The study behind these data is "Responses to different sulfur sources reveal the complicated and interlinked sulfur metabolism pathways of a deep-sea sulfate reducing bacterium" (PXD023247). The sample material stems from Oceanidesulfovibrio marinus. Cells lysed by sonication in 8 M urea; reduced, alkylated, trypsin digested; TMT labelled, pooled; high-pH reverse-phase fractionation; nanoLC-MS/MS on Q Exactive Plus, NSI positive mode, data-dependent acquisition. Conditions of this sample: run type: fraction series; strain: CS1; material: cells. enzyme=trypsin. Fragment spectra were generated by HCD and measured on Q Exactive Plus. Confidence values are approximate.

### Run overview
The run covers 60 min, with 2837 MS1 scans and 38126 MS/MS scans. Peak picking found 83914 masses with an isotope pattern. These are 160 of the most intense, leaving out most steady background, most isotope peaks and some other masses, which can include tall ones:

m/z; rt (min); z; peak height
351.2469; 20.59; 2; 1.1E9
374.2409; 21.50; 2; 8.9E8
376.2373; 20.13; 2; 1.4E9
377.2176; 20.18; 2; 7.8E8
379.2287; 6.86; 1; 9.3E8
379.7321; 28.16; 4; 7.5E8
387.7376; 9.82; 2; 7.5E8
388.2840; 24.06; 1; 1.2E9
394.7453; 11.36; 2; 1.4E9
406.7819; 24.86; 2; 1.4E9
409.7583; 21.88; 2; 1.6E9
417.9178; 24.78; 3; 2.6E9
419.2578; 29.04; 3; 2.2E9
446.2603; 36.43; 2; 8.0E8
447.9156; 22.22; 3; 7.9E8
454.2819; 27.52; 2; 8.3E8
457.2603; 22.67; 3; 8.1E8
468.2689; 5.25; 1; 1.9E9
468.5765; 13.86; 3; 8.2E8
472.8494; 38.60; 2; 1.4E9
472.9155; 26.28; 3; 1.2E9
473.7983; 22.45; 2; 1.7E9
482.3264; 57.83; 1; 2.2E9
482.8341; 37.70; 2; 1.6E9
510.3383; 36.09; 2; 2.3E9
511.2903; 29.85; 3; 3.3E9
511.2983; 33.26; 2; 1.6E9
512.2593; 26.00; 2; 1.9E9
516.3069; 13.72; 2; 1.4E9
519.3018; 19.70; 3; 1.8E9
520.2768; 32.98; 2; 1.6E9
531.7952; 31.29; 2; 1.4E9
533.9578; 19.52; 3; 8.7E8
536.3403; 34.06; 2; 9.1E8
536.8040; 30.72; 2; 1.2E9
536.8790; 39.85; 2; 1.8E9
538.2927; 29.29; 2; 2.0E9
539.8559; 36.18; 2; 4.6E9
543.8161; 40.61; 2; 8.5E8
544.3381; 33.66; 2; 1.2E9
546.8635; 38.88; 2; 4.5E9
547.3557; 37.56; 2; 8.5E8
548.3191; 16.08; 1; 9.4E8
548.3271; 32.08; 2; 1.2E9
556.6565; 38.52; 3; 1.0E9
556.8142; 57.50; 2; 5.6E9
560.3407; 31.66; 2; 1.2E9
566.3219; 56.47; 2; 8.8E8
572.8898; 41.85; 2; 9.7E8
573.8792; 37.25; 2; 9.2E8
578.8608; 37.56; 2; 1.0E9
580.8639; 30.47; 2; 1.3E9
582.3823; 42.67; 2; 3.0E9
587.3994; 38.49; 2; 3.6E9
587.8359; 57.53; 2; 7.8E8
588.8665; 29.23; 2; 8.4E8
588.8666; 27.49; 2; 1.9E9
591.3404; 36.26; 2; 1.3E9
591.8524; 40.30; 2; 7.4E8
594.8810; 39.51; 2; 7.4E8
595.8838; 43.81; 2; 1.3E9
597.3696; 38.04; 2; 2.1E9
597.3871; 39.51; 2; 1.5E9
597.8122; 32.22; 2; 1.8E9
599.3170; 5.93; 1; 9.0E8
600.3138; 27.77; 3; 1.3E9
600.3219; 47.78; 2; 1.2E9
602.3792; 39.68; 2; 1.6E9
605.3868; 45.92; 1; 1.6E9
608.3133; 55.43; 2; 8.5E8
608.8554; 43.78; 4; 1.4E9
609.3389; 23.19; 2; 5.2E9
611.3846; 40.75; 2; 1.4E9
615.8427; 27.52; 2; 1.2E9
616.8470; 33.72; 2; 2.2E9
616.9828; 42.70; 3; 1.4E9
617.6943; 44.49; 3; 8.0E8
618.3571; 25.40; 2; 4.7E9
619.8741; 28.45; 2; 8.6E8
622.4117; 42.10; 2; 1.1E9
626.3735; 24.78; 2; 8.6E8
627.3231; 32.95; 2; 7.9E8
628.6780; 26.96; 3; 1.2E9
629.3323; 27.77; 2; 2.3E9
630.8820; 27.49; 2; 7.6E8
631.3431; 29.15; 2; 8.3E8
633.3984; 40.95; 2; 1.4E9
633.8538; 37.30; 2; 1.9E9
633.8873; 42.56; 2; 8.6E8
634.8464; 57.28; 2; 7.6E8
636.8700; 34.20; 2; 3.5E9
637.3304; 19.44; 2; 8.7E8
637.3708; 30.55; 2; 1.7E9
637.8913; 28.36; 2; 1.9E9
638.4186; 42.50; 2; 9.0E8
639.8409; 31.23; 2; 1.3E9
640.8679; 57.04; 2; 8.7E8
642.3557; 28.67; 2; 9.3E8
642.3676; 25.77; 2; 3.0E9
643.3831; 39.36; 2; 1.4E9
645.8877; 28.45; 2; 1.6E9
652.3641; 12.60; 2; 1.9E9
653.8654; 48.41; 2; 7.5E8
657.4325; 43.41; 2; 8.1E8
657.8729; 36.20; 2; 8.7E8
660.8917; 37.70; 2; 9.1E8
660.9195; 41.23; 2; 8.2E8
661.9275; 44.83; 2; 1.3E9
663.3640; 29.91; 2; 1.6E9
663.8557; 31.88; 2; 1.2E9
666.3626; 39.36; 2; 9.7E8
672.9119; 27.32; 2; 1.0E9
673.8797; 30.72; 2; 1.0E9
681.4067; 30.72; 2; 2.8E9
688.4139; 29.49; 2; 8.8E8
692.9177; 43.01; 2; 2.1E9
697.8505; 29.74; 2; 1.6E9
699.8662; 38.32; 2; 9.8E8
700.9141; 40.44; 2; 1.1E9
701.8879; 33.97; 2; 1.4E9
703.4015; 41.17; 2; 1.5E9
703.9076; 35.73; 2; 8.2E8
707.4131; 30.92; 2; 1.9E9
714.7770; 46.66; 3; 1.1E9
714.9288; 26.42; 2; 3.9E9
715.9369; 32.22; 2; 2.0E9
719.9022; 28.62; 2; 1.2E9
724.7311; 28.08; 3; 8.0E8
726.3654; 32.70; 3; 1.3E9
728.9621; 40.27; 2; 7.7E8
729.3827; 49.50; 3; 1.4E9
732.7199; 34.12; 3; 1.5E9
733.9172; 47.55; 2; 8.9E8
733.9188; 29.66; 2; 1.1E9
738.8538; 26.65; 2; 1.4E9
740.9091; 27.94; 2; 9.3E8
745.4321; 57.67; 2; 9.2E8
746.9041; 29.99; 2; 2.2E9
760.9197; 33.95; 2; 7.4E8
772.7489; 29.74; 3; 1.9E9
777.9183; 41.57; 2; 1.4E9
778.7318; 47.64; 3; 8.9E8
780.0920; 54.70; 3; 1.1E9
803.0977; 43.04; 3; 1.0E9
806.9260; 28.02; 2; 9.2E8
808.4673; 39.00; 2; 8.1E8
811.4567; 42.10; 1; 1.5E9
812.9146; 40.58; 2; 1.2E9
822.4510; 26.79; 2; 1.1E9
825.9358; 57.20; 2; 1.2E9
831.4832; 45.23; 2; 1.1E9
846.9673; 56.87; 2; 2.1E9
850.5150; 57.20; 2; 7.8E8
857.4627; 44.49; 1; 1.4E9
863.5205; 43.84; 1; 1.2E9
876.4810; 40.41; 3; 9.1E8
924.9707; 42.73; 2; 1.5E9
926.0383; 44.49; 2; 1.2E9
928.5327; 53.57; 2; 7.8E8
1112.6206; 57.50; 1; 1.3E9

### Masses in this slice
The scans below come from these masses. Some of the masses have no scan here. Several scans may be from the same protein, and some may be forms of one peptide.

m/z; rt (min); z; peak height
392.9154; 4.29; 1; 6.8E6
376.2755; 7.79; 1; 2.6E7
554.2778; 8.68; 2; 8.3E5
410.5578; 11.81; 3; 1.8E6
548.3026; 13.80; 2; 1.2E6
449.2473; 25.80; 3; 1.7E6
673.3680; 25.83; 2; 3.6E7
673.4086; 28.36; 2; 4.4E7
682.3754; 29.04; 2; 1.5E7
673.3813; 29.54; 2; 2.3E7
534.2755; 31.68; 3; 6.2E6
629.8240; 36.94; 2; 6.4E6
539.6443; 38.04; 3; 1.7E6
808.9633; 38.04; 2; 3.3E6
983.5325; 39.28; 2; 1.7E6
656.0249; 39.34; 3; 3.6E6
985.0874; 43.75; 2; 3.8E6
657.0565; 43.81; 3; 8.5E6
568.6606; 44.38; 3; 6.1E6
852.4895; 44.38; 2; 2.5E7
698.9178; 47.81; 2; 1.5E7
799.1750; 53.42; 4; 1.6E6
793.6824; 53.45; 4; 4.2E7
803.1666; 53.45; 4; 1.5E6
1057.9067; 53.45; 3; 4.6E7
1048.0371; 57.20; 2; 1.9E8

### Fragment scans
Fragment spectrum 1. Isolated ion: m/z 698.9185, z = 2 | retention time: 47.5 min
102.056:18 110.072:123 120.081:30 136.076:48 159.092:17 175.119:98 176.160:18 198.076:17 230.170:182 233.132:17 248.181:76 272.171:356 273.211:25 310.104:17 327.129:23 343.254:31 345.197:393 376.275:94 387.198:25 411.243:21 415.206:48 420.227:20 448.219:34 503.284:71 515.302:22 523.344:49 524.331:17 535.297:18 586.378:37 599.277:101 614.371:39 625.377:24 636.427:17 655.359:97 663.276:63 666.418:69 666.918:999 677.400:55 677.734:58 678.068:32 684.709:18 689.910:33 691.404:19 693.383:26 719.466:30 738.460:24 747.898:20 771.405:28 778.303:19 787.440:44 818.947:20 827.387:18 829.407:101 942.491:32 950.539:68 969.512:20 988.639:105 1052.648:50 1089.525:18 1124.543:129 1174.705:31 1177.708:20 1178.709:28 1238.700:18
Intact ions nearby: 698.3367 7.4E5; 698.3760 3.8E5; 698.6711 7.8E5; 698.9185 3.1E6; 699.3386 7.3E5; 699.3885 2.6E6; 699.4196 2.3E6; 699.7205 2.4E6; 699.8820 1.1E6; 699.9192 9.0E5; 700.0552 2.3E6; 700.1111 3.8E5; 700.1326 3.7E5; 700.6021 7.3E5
Peptide call: [TMT6plex]-N[Deamidated]GLVM[Oxidation]IFK[TMT6plex]
How sure: 0.99
Competing matches: none found
Annotation: 120.081 is immonium F; 230.170 is tag ion; 345.197 is b1; 376.275 is y1; 515.302 is b3; 523.344 is y2; 586.378 is a4; 614.371 is b4; 636.427 is y3; 666.918 is parent-CH4SO(2+); 689.910 is parent-H2O(2+); 719.466 is y4-CH4SO; 988.639 is y7-CH4SO

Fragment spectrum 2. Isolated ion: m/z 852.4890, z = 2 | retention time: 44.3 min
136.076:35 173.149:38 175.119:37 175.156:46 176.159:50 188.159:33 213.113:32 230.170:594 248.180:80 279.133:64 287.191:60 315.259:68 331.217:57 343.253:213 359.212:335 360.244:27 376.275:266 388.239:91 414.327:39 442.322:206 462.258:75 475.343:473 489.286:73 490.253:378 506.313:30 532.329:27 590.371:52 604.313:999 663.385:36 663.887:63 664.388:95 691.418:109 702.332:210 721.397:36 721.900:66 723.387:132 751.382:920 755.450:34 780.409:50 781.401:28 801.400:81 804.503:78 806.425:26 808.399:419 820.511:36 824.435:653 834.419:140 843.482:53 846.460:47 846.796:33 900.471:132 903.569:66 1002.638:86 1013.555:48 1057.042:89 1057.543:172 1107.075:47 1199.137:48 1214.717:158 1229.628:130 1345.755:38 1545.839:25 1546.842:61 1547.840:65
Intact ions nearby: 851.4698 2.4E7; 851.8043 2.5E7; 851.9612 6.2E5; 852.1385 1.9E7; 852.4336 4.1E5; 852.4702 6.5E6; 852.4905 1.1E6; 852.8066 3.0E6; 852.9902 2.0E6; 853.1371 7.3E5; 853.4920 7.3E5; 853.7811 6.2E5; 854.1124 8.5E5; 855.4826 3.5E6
Peptide call: [TMT6plex]-EMPDVVITDVK[TMT6plex]
How sure: 0.99
Competing matches: none found
Annotation: 230.170 is tag ion; 331.217 is a1; 359.212 is b1; 376.275 is y1; 462.258 is a2; 475.343 is y2; 490.253 is b2; 590.371 is y3; 691.418 is y4; 702.332 is b4; 801.400 is b5; 804.503 is y5; 843.482 is parent-H2O(2+); 900.471 is b6; 903.569 is y6; 1002.638 is y7; 1013.555 is b7; 1214.717 is y9; 1229.628 is b9; 1345.755 is y10

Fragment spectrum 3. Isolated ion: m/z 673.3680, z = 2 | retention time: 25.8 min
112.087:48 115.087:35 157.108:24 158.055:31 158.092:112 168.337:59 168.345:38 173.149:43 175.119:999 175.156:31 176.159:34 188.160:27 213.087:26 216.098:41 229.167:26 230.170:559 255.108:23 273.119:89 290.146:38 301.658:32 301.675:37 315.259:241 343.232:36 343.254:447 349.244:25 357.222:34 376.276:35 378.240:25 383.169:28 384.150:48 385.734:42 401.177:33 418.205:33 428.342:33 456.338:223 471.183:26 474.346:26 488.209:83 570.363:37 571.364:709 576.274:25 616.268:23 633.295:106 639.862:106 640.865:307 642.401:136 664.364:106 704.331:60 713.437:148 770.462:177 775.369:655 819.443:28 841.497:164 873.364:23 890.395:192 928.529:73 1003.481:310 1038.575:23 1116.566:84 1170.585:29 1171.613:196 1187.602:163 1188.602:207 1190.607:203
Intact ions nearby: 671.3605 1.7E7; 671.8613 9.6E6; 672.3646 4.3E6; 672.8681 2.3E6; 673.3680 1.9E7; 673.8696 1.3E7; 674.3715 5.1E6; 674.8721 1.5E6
Peptide call: [TMT6plex]-LLDAAGASQDR
How sure: 0.99
Competing matches: none found
Annotation: 112.087 is immonium R-NH3; 157.108 is y1-H2O; 158.092 is y1-NH3; 175.119 is y1; 216.098 is int. SQ; 230.170 is tag ion; 273.119 is y2-NH3; 290.146 is y2; 315.259 is a1; 343.254 is b1; 401.177 is y3-NH3; 418.205 is y3; 428.342 is a2; 456.338 is b2; 488.209 is y4-NH3; 571.364 is b3; 576.274 is y5; 616.268 is y6-NH3; 633.295 is y6; 642.401 is b4; 664.364 is parent-H2O(2+); 704.331 is y7; 713.437 is b5; 770.462 is b6; 775.369 is y8; 841.497 is b7; 873.364 is y9-NH3; 890.395 is y9; 928.529 is b8; 1003.481 is y10; 1038.575 is b9-H2O; 1171.613 is b10

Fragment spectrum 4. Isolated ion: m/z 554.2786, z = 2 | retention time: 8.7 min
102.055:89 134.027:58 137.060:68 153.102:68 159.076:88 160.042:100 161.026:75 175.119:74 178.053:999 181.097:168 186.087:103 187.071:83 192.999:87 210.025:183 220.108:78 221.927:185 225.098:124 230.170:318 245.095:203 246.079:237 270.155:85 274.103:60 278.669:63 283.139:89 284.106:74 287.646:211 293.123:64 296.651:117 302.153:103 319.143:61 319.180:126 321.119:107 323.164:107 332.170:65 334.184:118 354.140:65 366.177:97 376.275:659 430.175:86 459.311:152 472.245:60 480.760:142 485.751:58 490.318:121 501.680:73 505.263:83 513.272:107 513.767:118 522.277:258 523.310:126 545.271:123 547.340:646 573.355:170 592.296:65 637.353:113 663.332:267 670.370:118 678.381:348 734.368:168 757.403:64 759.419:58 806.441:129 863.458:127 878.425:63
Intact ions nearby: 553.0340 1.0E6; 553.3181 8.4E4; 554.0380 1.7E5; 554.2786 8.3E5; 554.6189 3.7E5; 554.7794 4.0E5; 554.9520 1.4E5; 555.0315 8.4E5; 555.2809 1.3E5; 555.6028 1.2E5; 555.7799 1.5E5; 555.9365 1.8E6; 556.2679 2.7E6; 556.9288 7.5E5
Peptide call: M[Oxidation]PGQMGNK[TMT6plex]
How sure: 0.98
Competing matches: none found
Annotation: 181.097 is b2-CH4SO; 230.170 is tag ion; 245.095 is b2; 283.139 is int. PGQ; 284.106 is b3-H2O; 366.177 is b4-CH4SO; 376.275 is y1; 430.175 is b4; 472.245 is y7-NH3(2+); 480.760 is y7(2+); 490.318 is y2; 522.277 is parent-CH4SO(2+); 545.271 is parent-H2O(2+); 547.340 is y3; 678.381 is y4; 806.441 is y5; 863.458 is y6

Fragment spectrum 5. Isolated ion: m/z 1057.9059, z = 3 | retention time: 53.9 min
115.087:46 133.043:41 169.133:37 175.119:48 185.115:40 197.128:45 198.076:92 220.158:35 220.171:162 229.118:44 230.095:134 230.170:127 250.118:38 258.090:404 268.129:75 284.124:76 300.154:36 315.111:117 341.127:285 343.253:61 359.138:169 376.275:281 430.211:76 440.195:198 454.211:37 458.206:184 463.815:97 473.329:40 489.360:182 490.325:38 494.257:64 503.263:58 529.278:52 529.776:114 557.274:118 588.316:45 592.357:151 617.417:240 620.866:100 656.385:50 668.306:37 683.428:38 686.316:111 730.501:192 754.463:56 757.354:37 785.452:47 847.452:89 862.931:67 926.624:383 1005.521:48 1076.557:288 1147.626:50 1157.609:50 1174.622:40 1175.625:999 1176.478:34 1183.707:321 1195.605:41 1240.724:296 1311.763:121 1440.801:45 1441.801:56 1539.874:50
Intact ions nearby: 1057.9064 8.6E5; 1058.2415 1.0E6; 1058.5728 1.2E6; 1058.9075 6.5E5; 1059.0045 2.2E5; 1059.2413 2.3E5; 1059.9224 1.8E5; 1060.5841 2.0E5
Peptide call: [TMT6plex]-IFNQDGTAVPC[Carbamidomethyl]TVVEAGPC[Carbamidomethyl]PVIQIK[TMT6plex]
How sure: 0.99
Competing matches: none found
Annotation: 133.043 is immonium C(cam); 169.133 is int. VP-CO; 197.128 is int. VP; 229.118 is int. VE; 230.095 is int. PC[Carbamidomethyl]-CO; 230.170 is tag ion; 258.090 is int. PC[Carbamidomethyl]; 300.154 is int. VEA; 315.111 is int. GPC[Carbamidomethyl]; 341.127 is int. PC[Carbamidomethyl]T-H2O; 343.253 is b1; 359.138 is int. PC[Carbamidomethyl]T; 376.275 is y1; 454.211 is int. PC[Carbamidomethyl]PV; 458.206 is int. VPC[Carbamidomethyl]T; 463.815 is y6(2+); 489.360 is y2; 490.325 is b2; 557.274 is int. PC[Carbamidomethyl]TVV; 592.357 is y8(2+); 617.417 is y3; 620.866 is y9(2+); 656.385 is y10(2+); 686.316 is int. PC[Carbamidomethyl]TVVE; 730.501 is y4; 847.452 is b5; 926.624 is y6; 1005.521 is b7; 1076.557 is b8; 1147.626 is a9; 1157.609 is b9-H2O; 1175.625 is b9; 1183.707 is y8; 1240.724 is y9; 1311.763 is y10; 1440.801 is y11; 1441.801 is y11 M+1; 1539.874 is y12

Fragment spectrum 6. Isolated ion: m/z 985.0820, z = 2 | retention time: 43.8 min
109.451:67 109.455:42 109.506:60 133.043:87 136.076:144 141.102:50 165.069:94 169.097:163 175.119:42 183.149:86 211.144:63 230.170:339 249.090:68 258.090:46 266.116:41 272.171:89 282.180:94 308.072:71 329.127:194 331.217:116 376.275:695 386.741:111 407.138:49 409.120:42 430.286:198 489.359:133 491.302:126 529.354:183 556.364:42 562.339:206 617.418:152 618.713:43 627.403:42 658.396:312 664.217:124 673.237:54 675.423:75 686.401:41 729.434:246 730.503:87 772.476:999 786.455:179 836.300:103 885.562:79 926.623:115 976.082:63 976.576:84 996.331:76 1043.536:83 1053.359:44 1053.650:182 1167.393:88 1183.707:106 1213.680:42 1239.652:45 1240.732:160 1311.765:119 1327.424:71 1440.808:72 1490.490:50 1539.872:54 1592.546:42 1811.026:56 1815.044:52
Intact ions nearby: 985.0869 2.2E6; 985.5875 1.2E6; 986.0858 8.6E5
Compared with scan 5, this peptide measures about 1202.55 Da lighter. Recurring here: that scan's y3, y4, y6, y8, y9, y10, y11 and y12.
Peptide call: [TMT6plex]-TVVEAGPC[Carbamidomethyl]PVIQIK[TMT6plex]
How sure: 0.99
Competing matches: none found
Annotation: 133.043 is immonium C(cam); 230.170 is tag ion; 258.090 is int. PC[Carbamidomethyl]; 331.217 is b1; 376.275 is y1; 430.286 is b2; 489.359 is y2; 529.354 is b3; 617.418 is y3; 658.396 is b4; 729.434 is b5; 730.503 is y4; 786.455 is b6; 926.623 is y6; 976.082 is parent-H2O(2+); 976.576 is parent-H2O(2+) M+1; 1043.536 is b8; 1183.707 is y8; 1239.652 is b10; 1240.732 is y9; 1311.765 is y10; 1440.808 is y11; 1539.872 is y12

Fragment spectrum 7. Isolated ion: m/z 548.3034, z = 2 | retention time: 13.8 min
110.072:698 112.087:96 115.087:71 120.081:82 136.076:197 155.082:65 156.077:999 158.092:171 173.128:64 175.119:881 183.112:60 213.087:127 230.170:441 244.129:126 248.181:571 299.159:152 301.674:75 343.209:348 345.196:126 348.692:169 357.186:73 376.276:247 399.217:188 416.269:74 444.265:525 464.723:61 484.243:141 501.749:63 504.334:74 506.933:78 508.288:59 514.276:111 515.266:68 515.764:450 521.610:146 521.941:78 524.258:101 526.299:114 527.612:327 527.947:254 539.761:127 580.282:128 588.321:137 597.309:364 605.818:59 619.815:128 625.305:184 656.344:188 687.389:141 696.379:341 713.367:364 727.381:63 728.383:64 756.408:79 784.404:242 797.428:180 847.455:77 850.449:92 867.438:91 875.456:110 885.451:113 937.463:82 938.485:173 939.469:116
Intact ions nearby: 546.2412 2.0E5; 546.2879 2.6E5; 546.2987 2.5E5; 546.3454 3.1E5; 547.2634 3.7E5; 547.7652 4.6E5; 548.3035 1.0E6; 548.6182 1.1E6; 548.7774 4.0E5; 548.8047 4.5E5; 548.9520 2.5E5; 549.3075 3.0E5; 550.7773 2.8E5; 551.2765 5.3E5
Peptide call: [TMT6plex]-GATEVYAR
How sure: 0.65
Competing matches: none found
Annotation: 112.087 is immonium R-NH3; 136.076 is immonium Y; 158.092 is y1-NH3; 175.119 is y1; 230.170 is tag ion; 508.288 is y4; 588.321 is b4; 687.389 is b5; 850.449 is b6

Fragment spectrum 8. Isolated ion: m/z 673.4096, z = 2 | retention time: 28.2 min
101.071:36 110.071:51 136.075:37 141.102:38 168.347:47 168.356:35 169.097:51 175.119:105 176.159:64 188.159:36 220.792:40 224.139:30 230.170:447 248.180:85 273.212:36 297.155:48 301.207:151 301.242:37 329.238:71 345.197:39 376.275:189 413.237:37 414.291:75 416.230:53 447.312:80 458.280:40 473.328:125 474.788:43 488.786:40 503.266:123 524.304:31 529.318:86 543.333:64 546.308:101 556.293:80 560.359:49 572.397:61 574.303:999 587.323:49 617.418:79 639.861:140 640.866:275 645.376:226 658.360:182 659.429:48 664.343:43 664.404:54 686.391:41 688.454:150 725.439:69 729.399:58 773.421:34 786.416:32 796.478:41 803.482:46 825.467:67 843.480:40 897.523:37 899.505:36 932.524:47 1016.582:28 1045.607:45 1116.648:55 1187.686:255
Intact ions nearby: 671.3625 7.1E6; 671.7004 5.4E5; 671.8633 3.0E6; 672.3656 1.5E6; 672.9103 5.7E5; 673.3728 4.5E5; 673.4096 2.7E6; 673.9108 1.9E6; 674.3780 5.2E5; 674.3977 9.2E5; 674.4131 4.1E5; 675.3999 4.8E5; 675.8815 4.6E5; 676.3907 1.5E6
Peptide call: [TMT6plex]-DALEQALK[TMT6plex]
How sure: 0.75
Competing matches: [TMT6plex]-DALEQLAK[TMT6plex] (0.10); [TMT6plex]-VEEVSPVK[TMT6plex] selected as M+1 (0.05)
Annotation under the best match: 101.071 is immonium Q; 230.170 is tag ion; 345.197 is b1; 376.275 is y1; 416.230 is b2; 529.318 is b3; 658.360 is b4; 664.404 is parent-H2O(2+); 688.454 is y4; 786.416 is b5

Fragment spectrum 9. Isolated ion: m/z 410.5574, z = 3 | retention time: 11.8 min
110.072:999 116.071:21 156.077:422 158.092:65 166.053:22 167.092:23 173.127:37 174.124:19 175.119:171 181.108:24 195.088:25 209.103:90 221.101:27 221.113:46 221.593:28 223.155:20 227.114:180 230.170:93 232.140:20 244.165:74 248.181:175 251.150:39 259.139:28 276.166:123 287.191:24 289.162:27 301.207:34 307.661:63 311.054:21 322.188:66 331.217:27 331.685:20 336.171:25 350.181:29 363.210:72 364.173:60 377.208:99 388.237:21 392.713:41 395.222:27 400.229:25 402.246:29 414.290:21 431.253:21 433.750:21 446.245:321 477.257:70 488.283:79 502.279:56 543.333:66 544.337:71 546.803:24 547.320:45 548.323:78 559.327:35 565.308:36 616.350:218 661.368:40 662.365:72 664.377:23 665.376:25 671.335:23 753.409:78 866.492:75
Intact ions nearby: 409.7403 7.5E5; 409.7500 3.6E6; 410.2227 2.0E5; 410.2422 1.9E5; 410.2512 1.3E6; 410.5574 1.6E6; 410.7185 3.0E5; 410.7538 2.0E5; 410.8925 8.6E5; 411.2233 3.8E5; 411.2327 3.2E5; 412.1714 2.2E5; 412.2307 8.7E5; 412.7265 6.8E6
Peptide call: [TMT6plex]-TDIGHLHAH
How sure: 0.99
Competing matches: none found
Annotation: 110.072 is immonium H; 156.077 is y1; 167.092 is int. GH-CO; 195.088 is int. GH; 209.103 is y2-H2O; 223.155 is int. HL-CO; 227.114 is y2; 230.170 is tag ion; 251.150 is int. HL; 307.661 is y5(2+); 322.188 is int. LHA; 331.217 is b1; 336.171 is y6(2+); 364.173 is y3; 377.208 is b5(2+); 392.713 is y7(2+); 433.750 is b6(2+); 446.245 is b2; 477.257 is y4; 502.279 is b7(2+); 559.327 is b3; 616.350 is b4; 671.335 is y6; 753.409 is b5; 866.492 is b6

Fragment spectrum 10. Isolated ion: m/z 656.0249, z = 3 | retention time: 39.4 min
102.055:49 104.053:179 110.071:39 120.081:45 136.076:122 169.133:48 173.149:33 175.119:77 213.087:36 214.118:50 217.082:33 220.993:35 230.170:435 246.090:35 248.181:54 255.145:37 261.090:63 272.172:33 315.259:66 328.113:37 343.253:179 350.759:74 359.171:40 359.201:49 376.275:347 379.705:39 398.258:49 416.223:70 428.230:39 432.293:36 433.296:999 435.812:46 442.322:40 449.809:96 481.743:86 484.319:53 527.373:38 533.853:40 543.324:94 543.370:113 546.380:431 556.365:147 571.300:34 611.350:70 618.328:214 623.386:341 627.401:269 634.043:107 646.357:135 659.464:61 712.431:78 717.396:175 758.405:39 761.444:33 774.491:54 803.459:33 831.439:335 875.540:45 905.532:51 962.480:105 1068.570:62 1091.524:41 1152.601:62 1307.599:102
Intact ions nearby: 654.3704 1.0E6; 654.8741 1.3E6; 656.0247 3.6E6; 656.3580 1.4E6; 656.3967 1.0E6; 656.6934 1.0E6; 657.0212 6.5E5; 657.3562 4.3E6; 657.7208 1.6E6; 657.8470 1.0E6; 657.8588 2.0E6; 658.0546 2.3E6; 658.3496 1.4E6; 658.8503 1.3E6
Peptide call: [TMT6plex]-TGTEVNMETDLIGK[TMT6plex]
How sure: 0.99
Competing matches: none found
Annotation: 102.055 is immonium E; 104.053 is immonium M; 214.118 is int. VN; 217.082 is int. TD; 230.170 is tag ion; 246.090 is int. NM; 261.090 is int. ME; 376.275 is y1; 433.296 is y2; 546.380 is y3; 618.328 is b4; 659.464 is y4; 717.396 is b5; 774.491 is y5; 831.439 is b6; 875.540 is y6; 962.480 is b7; 1091.524 is b8; 1307.599 is b10

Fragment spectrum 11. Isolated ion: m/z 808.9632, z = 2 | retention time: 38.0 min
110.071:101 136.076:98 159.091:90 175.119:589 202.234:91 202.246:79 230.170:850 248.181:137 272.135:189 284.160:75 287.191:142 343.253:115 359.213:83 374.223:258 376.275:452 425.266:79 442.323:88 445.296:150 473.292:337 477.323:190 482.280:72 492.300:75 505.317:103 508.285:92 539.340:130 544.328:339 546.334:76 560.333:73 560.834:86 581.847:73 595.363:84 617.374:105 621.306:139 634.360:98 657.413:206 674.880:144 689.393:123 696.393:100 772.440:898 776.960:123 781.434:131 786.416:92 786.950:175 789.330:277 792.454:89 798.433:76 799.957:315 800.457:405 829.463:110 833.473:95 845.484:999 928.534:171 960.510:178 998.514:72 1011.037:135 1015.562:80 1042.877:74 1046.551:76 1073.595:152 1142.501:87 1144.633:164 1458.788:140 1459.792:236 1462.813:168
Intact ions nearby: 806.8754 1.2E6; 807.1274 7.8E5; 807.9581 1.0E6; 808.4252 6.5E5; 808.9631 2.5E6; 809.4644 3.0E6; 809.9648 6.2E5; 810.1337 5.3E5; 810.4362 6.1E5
Peptide call: [TMT6plex]-GSVALDGVSLTVNR
How sure: 0.99
Competing matches: none found
Annotation: 175.119 is y1; 230.170 is tag ion; 272.135 is y2-NH3; 287.191 is b1; 374.223 is b2; 445.296 is a3; 473.292 is b3; 544.328 is b4; 657.413 is b5; 689.393 is y6; 772.440 is b6; 799.957 is parent-H2O(2+); 800.457 is parent-H2O(2+) M+1; 829.463 is b7; 845.484 is y8; 928.534 is b8; 960.510 is y9; 1015.562 is b9; 1073.595 is y10; 1144.633 is y11

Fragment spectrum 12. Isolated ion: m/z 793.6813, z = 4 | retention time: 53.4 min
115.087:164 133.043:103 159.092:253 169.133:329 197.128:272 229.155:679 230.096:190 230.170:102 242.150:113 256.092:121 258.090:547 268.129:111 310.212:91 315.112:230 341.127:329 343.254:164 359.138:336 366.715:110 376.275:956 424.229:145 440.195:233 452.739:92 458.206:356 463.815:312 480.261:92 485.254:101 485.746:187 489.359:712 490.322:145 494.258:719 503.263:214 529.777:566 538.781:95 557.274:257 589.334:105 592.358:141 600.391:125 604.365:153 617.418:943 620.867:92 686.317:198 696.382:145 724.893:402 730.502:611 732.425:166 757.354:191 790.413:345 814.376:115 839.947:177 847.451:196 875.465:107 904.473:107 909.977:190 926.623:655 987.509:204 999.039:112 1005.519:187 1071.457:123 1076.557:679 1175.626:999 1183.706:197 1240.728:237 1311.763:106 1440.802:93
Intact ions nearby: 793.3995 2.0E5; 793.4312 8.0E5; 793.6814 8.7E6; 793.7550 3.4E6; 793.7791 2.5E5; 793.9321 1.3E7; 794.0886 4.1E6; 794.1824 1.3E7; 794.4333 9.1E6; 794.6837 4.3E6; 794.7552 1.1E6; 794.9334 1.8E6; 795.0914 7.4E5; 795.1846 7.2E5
The same neutral mass as scan 5, in a different charge state. Shared peaks include that scan's y6, y6(2+), y8, y8(2+), y9, y9(2+), y10 and y11.
Peptide call: [TMT6plex]-IFNQDGTAVPC[Carbamidomethyl]TVVEAGPC[Carbamidomethyl]PVIQIK[TMT6plex]
How sure: 0.99
Competing matches: none found
Annotation: 133.043 is immonium C(cam); 169.133 is int. VP-CO; 197.128 is int. VP; 230.096 is int. PC[Carbamidomethyl]-CO; 230.170 is tag ion; 242.150 is int. IQ; 258.090 is int. PC[Carbamidomethyl]; 310.212 is int. PVI; 315.112 is int. GPC[Carbamidomethyl]; 341.127 is int. PC[Carbamidomethyl]T-H2O; 343.254 is b1; 359.138 is int. PC[Carbamidomethyl]T; 376.275 is y1; 458.206 is int. VPC[Carbamidomethyl]T; 463.815 is y6(2+); 489.359 is y2; 490.322 is b2; 557.274 is int. PC[Carbamidomethyl]TVV; 592.358 is y8(2+); 600.391 is y3-NH3; 604.365 is b3; 617.418 is y3; 620.867 is y9(2+); 686.317 is int. PC[Carbamidomethyl]TVVE; 730.502 is y4; 732.425 is b4; 847.451 is b5; 904.473 is b6; 926.623 is y6; 987.509 is b7-H2O; 999.039 is y16(2+); 1005.519 is b7; 1076.557 is b8; 1175.626 is b9; 1183.706 is y8; 1240.728 is y9; 1311.763 is y10; 1440.802 is y11

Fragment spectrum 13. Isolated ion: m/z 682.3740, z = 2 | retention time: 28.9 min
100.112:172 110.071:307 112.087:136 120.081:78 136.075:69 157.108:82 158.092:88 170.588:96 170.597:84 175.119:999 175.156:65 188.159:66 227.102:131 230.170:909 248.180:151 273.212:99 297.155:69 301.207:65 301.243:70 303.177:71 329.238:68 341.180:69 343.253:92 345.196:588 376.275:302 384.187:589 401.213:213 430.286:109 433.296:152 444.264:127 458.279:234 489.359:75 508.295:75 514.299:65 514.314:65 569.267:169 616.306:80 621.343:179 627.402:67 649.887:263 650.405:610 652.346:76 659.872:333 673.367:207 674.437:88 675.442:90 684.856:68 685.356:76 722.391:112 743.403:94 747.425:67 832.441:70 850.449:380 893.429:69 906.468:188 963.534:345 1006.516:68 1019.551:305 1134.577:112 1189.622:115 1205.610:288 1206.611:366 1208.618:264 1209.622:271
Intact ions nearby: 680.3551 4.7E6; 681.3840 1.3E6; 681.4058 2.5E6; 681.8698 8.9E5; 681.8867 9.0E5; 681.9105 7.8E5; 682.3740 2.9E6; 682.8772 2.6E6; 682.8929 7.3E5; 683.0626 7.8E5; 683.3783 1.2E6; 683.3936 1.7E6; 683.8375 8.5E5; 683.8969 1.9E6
Peptide call: [TMT6plex]-DIYTQLPER
How sure: 0.99
Competing matches: none found
Annotation: 112.087 is immonium R-NH3; 136.075 is immonium Y; 157.108 is y1-H2O; 158.092 is y1-NH3; 175.119 is y1; 227.102 is int. PE; 230.170 is tag ion; 345.196 is b1; 384.187 is y3-NH3; 401.213 is y3; 430.286 is a2; 458.279 is b2; 514.299 is y4; 621.343 is b3; 673.367 is parent-H2O(2+); 722.391 is b4; 743.403 is y6; 832.441 is b5-H2O; 850.449 is b5; 906.468 is y7; 963.534 is b6; 1019.551 is y8; 1189.622 is b8

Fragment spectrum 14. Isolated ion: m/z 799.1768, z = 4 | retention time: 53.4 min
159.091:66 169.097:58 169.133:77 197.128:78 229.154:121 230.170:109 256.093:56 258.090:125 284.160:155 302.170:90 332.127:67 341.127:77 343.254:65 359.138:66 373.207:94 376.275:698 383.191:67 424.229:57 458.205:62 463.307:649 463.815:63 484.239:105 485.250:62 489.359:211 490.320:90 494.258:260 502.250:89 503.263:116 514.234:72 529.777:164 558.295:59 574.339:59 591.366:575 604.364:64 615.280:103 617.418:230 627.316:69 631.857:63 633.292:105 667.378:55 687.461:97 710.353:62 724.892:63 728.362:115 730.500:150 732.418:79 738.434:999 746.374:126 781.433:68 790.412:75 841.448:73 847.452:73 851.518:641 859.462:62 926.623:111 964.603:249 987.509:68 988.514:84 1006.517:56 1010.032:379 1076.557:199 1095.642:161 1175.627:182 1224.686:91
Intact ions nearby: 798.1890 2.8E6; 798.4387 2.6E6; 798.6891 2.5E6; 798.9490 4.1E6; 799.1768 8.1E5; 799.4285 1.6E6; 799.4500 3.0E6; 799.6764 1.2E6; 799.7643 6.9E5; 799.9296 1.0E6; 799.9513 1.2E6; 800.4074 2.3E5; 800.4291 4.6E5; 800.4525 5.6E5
Peptide call: no peptide assigned

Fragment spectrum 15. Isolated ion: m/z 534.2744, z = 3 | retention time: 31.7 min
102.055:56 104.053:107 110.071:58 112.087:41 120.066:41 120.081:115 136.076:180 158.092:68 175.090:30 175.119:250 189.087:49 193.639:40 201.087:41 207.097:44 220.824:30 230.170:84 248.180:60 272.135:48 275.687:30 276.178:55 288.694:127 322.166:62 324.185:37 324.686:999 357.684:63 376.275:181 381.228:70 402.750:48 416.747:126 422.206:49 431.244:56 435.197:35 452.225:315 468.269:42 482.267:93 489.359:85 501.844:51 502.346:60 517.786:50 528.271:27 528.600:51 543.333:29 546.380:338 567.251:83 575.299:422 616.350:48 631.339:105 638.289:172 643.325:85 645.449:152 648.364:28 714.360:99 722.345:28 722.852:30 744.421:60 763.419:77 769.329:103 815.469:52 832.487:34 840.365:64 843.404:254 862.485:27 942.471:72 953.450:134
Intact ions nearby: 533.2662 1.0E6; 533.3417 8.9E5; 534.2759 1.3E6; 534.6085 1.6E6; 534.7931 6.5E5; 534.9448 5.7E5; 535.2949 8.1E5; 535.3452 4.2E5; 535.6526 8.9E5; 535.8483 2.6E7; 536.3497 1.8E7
Peptide call: [TMT6plex]-RFDLAMADYNR
How sure: 0.99
Competing matches: none found
Annotation: 104.053 is immonium M; 112.087 is immonium R-NH3; 120.081 is immonium F; 136.076 is immonium Y; 158.092 is y1-NH3; 175.119 is y1; 193.639 is b1(2+); 230.170 is tag ion; 272.135 is y2-NH3; 324.686 is b3(2+); 381.228 is b4(2+); 416.747 is b5(2+); 435.197 is y3-NH3; 452.225 is y3; 482.267 is b6(2+); 517.786 is b7(2+); 528.271 is parent-H2O(3+); 528.600 is parent-NH3(3+); 567.251 is y4; 575.299 is b8(2+); 631.339 is b3-NH3; 638.289 is y5; 648.364 is b3; 744.421 is b4-NH3; 769.329 is y6; 832.487 is b5; 840.365 is y7; 953.450 is y8

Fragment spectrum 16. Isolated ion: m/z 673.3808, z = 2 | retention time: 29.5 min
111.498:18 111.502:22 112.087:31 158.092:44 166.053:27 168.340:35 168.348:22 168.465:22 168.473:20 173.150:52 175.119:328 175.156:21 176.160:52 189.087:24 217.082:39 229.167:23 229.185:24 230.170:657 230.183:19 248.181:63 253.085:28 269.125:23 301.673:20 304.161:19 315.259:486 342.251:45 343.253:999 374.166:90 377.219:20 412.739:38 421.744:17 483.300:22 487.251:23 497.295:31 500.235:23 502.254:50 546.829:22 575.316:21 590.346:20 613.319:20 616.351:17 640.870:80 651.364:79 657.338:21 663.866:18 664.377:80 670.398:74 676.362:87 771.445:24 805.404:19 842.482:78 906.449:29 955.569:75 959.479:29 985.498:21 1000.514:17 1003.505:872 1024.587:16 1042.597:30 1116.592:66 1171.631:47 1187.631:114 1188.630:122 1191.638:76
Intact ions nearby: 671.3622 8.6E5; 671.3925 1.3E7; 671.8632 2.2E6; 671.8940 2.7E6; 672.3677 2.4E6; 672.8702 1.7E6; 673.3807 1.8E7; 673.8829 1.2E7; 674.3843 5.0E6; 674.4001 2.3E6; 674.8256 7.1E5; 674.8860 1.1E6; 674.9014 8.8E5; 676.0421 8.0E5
Peptide call: [TMT6plex]-LPTETALSER
How sure: 0.99
Competing matches: none found
Annotation: 112.087 is immonium R-NH3; 158.092 is y1-NH3; 175.119 is y1; 189.087 is int. SE-CO; 217.082 is int. SE; 230.170 is tag ion; 304.161 is y2; 315.259 is a1; 343.253 is b1; 374.166 is y3-NH3; 487.251 is y4-NH3; 500.235 is int. PTETA; 502.254 is y9(2+); 575.316 is y5; 613.319 is int. PTETAL; 664.377 is parent-H2O(2+); 670.398 is b4; 676.362 is y6; 771.445 is b5; 805.404 is y7; 842.482 is b6; 906.449 is y8; 955.569 is b7; 985.498 is y9-H2O; 1003.505 is y9; 1024.587 is b8-H2O; 1042.597 is b8; 1171.631 is b9

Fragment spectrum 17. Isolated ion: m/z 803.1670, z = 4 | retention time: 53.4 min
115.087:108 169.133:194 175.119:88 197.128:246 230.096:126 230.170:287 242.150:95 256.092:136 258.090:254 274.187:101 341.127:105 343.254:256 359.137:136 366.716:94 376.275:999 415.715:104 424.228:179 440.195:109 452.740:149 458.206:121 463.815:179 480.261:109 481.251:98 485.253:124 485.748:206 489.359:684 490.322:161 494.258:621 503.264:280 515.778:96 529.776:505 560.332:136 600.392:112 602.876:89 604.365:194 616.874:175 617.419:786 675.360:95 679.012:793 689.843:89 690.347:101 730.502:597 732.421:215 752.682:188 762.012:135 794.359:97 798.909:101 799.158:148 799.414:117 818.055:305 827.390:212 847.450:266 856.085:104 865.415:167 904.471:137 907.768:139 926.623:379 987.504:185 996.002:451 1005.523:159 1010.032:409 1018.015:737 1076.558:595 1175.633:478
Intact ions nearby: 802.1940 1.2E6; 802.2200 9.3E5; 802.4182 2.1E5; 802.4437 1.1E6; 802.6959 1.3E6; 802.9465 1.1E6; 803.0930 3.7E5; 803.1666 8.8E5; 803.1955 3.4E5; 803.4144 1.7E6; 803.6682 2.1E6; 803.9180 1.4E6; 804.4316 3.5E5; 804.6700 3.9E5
Compared with scan 12, this peptide measures about 37.94 Da heavier. Recurring here: scan 12's b8, b9, y1, y2, y3, y4, y6 and y6(2+). Moved by the same mass, divided by the ion's charge: scan 12's y16(2+) to 1018.015.
Peptide call: [TMT6plex]-IFNQDGTAVPC[Carbamidomethyl]TVVEAGPC[Carbamidomethyl]PVIQIK[TMT6plex] + a calcium ion in place of two protons (+37.947 Da) (site open)
How sure: 0.90
Competing matches: none found
Annotation: 169.133 is int. VP-CO; 197.128 is int. VP; 230.096 is int. PC[Carbamidomethyl]-CO; 230.170 is tag ion; 242.150 is int. IQ; 258.090 is int. PC[Carbamidomethyl]; 341.127 is int. PC[Carbamidomethyl]T-H2O; 343.254 is b1; 359.137 is int. PC[Carbamidomethyl]T; 376.275 is y1; 458.206 is int. VPC[Carbamidomethyl]T; 463.815 is y6(2+); 489.359 is y2; 490.322 is b2; 600.392 is y3-NH3; 604.365 is b3; 617.419 is y3; 730.502 is y4; 732.421 is b4; 798.909 is parent-NH3(4+); 799.158 is parent-NH3(4+) M+1; 799.414 is parent-NH3(4+) M+2; 847.450 is b5; 904.471 is b6; 926.623 is y6; 987.504 is b7-H2O; 1005.523 is b7; 1018.015 is y16(2+); 1076.558 is b8; 1175.633 is b9

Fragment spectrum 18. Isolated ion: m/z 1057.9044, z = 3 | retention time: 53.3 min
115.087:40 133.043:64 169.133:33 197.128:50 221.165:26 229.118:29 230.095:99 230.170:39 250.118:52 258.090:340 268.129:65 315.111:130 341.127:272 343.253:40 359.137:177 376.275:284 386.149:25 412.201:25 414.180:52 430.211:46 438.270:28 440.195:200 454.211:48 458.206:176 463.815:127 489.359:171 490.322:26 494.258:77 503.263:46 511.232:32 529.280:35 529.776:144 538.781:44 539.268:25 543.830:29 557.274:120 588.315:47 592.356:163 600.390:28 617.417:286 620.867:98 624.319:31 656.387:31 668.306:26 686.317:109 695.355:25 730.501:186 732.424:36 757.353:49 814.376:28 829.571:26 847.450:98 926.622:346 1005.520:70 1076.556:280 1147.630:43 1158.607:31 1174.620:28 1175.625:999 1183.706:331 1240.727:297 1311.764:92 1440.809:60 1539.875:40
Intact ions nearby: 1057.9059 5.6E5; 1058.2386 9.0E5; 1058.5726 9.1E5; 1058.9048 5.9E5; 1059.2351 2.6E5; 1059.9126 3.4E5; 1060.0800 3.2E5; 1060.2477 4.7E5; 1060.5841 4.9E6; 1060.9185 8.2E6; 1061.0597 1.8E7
The same precursor as scan 5. Shared peaks include scan 5's y8, y8(2+), y9, y9(2+), y10, y10(2+), y11 and y12.
Peptide call: [TMT6plex]-IFNQDGTAVPC[Carbamidomethyl]TVVEAGPC[Carbamidomethyl]PVIQIK[TMT6plex]
How sure: 0.99
Competing matches: none found
Annotation: 133.043 is immonium C(cam); 169.133 is int. VP-CO; 197.128 is int. VP; 229.118 is int. VE; 230.095 is int. PC[Carbamidomethyl]-CO; 230.170 is tag ion; 258.090 is int. PC[Carbamidomethyl]; 315.111 is int. GPC[Carbamidomethyl]; 341.127 is int. PC[Carbamidomethyl]T-H2O; 343.253 is b1; 359.137 is int. PC[Carbamidomethyl]T; 376.275 is y1; 386.149 is int. AGPC[Carbamidomethyl]; 438.270 is int. PVIQ; 454.211 is int. PC[Carbamidomethyl]PV; 458.206 is int. VPC[Carbamidomethyl]T; 463.815 is y6(2+); 489.359 is y2; 490.322 is b2; 543.830 is y7(2+); 557.274 is int. PC[Carbamidomethyl]TVV; 592.356 is y8(2+); 600.390 is y3-NH3; 617.417 is y3; 620.867 is y9(2+); 656.387 is y10(2+); 686.317 is int. PC[Carbamidomethyl]TVVE; 695.355 is int. PC[Carbamidomethyl]PVIQ; 730.501 is y4; 732.424 is b4; 829.571 is y5; 847.450 is b5; 926.622 is y6; 1005.520 is b7; 1076.556 is b8; 1147.630 is a9; 1158.607 is b9-NH3; 1175.625 is b9; 1183.706 is y8; 1240.727 is y9; 1311.764 is y10; 1440.809 is y11; 1539.875 is y12

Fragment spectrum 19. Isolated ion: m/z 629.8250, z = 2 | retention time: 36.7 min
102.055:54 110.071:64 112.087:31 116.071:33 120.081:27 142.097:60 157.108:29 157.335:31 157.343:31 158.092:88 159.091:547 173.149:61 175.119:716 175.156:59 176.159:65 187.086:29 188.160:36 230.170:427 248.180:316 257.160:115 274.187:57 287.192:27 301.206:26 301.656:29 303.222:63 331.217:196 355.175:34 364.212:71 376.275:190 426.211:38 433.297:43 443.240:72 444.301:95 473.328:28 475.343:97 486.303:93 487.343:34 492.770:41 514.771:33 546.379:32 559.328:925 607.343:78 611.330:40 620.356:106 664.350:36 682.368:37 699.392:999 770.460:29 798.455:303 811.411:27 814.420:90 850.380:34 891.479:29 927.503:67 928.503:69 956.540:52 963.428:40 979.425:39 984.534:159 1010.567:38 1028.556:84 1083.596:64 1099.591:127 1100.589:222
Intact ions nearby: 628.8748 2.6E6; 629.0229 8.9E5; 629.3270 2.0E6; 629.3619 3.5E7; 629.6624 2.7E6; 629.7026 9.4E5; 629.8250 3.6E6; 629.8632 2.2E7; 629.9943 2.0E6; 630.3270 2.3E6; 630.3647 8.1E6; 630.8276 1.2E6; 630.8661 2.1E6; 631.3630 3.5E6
Peptide call: [TMT6plex]-AEYAFSWR
How sure: 0.40
Competing matches: none found
Annotation: 102.055 is immonium E; 112.087 is immonium R-NH3; 120.081 is immonium F; 157.108 is y1-H2O; 158.092 is y1-NH3; 159.091 is immonium W; 175.119 is y1; 230.170 is tag ion; 301.206 is b1; 664.350 is b4; 811.411 is b5
Likely co-fragmented peptide: [TMT6plex]-TLDAPAWVR (2+), giving 274.187 is y2; 444.301 is b2; 559.328 is b3; 699.392 is y6; 798.455 is b6; 814.420 is y7; 927.503 is y8; 984.534 is b7

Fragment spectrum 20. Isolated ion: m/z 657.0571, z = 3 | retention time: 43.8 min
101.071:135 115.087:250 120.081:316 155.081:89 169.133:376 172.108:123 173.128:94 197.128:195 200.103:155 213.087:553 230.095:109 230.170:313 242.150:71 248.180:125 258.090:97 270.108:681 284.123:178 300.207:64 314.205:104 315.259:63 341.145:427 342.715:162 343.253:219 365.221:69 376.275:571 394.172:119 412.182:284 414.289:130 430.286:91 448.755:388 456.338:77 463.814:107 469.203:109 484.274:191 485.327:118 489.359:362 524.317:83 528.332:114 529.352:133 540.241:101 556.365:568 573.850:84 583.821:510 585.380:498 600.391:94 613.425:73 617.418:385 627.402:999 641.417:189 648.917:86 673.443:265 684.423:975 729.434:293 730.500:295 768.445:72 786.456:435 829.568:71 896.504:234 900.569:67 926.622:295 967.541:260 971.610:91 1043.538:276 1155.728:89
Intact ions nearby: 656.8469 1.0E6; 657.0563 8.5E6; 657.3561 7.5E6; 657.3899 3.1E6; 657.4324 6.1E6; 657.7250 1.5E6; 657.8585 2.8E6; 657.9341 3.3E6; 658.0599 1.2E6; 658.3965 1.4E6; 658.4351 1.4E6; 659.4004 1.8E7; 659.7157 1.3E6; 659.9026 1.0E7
Same neutral mass as scan 6, in a different charge state and at about the same time. The peaks in common include scan 6's b5, b6, b8, y1, y2, y3, y4 and y6.
Peptide call: [TMT6plex]-TVVEAGPC[Carbamidomethyl]PVIQIK[TMT6plex]
How sure: 0.99
Competing matches: none found
Annotation: 101.071 is immonium Q; 230.170 is tag ion; 376.275 is y1; 430.286 is b2; 463.814 is y6(2+); 489.359 is y2; 529.352 is b3; 600.391 is y3-NH3; 617.418 is y3; 729.434 is b5; 730.500 is y4; 768.445 is b6-H2O; 786.456 is b6; 829.568 is y5; 926.622 is y6; 1043.538 is b8

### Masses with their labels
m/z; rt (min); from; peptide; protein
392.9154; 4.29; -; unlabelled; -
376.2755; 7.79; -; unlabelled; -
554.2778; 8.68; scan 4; M[Oxidation]PGQMGNK[TMT6plex]; rplC
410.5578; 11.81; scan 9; [TMT6plex]-TDIGHLHAH; Glycosyltransferase family 4 protein (A0ABX6NBQ6)
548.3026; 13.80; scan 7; [TMT6plex]-GATEVYAR (uncertain); phnF, if the peptide is right
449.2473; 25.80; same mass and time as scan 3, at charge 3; [TMT6plex]-LLDAAGASQDR; Glycosyltransferase family 4 protein (A0ABX6NCW8)
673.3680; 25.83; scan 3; [TMT6plex]-LLDAAGASQDR; Glycosyltransferase family 4 protein (A0ABX6NCW8)
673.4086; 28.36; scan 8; [TMT6plex]-DALEQALK[TMT6plex] (uncertain); Response regulator (A0A6P1ZLK6), if the peptide is right
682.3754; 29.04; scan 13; [TMT6plex]-DIYTQLPER; Glycosyltransferase family 4 protein (A0ABX6NBQ6)
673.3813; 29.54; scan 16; [TMT6plex]-LPTETALSER; phnF
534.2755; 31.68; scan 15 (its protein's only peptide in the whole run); [TMT6plex]-RFDLAMADYNR; PEGA domain-containing protein (A0A6P1ZGF2) (rests on one peptide)
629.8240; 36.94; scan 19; [TMT6plex]-AEYAFSWR (only a guess); Glycosyltransferase family 4 protein (A0ABX6NCW8), if the peptide is right
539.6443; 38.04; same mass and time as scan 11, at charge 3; [TMT6plex]-GSVALDGVSLTVNR; Riboflavin synthase (A0ABX6NF11)
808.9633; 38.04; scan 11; [TMT6plex]-GSVALDGVSLTVNR; Riboflavin synthase (A0ABX6NF11)
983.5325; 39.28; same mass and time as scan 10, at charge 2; [TMT6plex]-TGTEVNMETDLIGK[TMT6plex]; Riboflavin synthase (A0ABX6NF11)
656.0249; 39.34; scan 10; [TMT6plex]-TGTEVNMETDLIGK[TMT6plex]; Riboflavin synthase (A0ABX6NF11)
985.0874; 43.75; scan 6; [TMT6plex]-TVVEAGPC[Carbamidomethyl]PVIQIK[TMT6plex]; rplC
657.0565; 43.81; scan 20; [TMT6plex]-TVVEAGPC[Carbamidomethyl]PVIQIK[TMT6plex]; rplC
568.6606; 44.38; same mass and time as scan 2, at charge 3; [TMT6plex]-EMPDVVITDVK[TMT6plex]; Response regulator (A0A6P1ZLK6)
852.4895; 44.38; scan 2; [TMT6plex]-EMPDVVITDVK[TMT6plex]; Response regulator (A0A6P1ZLK6)
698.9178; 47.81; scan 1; [TMT6plex]-N[Deamidated]GLVM[Oxidation]IFK[TMT6plex]; rplC
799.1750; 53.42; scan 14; unlabelled; -
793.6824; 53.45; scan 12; [TMT6plex]-IFNQDGTAVPC[Carbamidomethyl]TVVEAGPC[Carbamidomethyl]PVIQIK[TMT6plex]; rplC
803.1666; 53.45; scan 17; [TMT6plex]-IFNQDGTAVPC[Carbamidomethyl]TVVEAGPC[Carbamidomethyl]PVIQIK[TMT6plex], carrying a calcium ion in place of two protons (+37.947 Da) at an undetermined site; rplC
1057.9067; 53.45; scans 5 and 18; [TMT6plex]-IFNQDGTAVPC[Carbamidomethyl]TVVEAGPC[Carbamidomethyl]PVIQIK[TMT6plex]; rplC
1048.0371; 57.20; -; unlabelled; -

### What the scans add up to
- Scans 1, 4, 5, 6, 12, 17, 18 and 20: 4 peptides of Large ribosomal subunit protein uL3 (rplC, A0A6P1ZDV1). These scans cover residues 15-39, 162-169 and 199-206 of its 208 residues.
- Scans 9 and 13: 2 peptides of Glycosyltransferase family 4 protein (E8L03_00615, A0ABX6NBQ6). These scans cover residues 135-143 and 171-179 of its 466 residues.
- Scans 10 and 11: 2 peptides of Riboflavin synthase (E8L03_06635, A0ABX6NF11). These scans cover residues 142-155 and 180-193 of its 228 residues.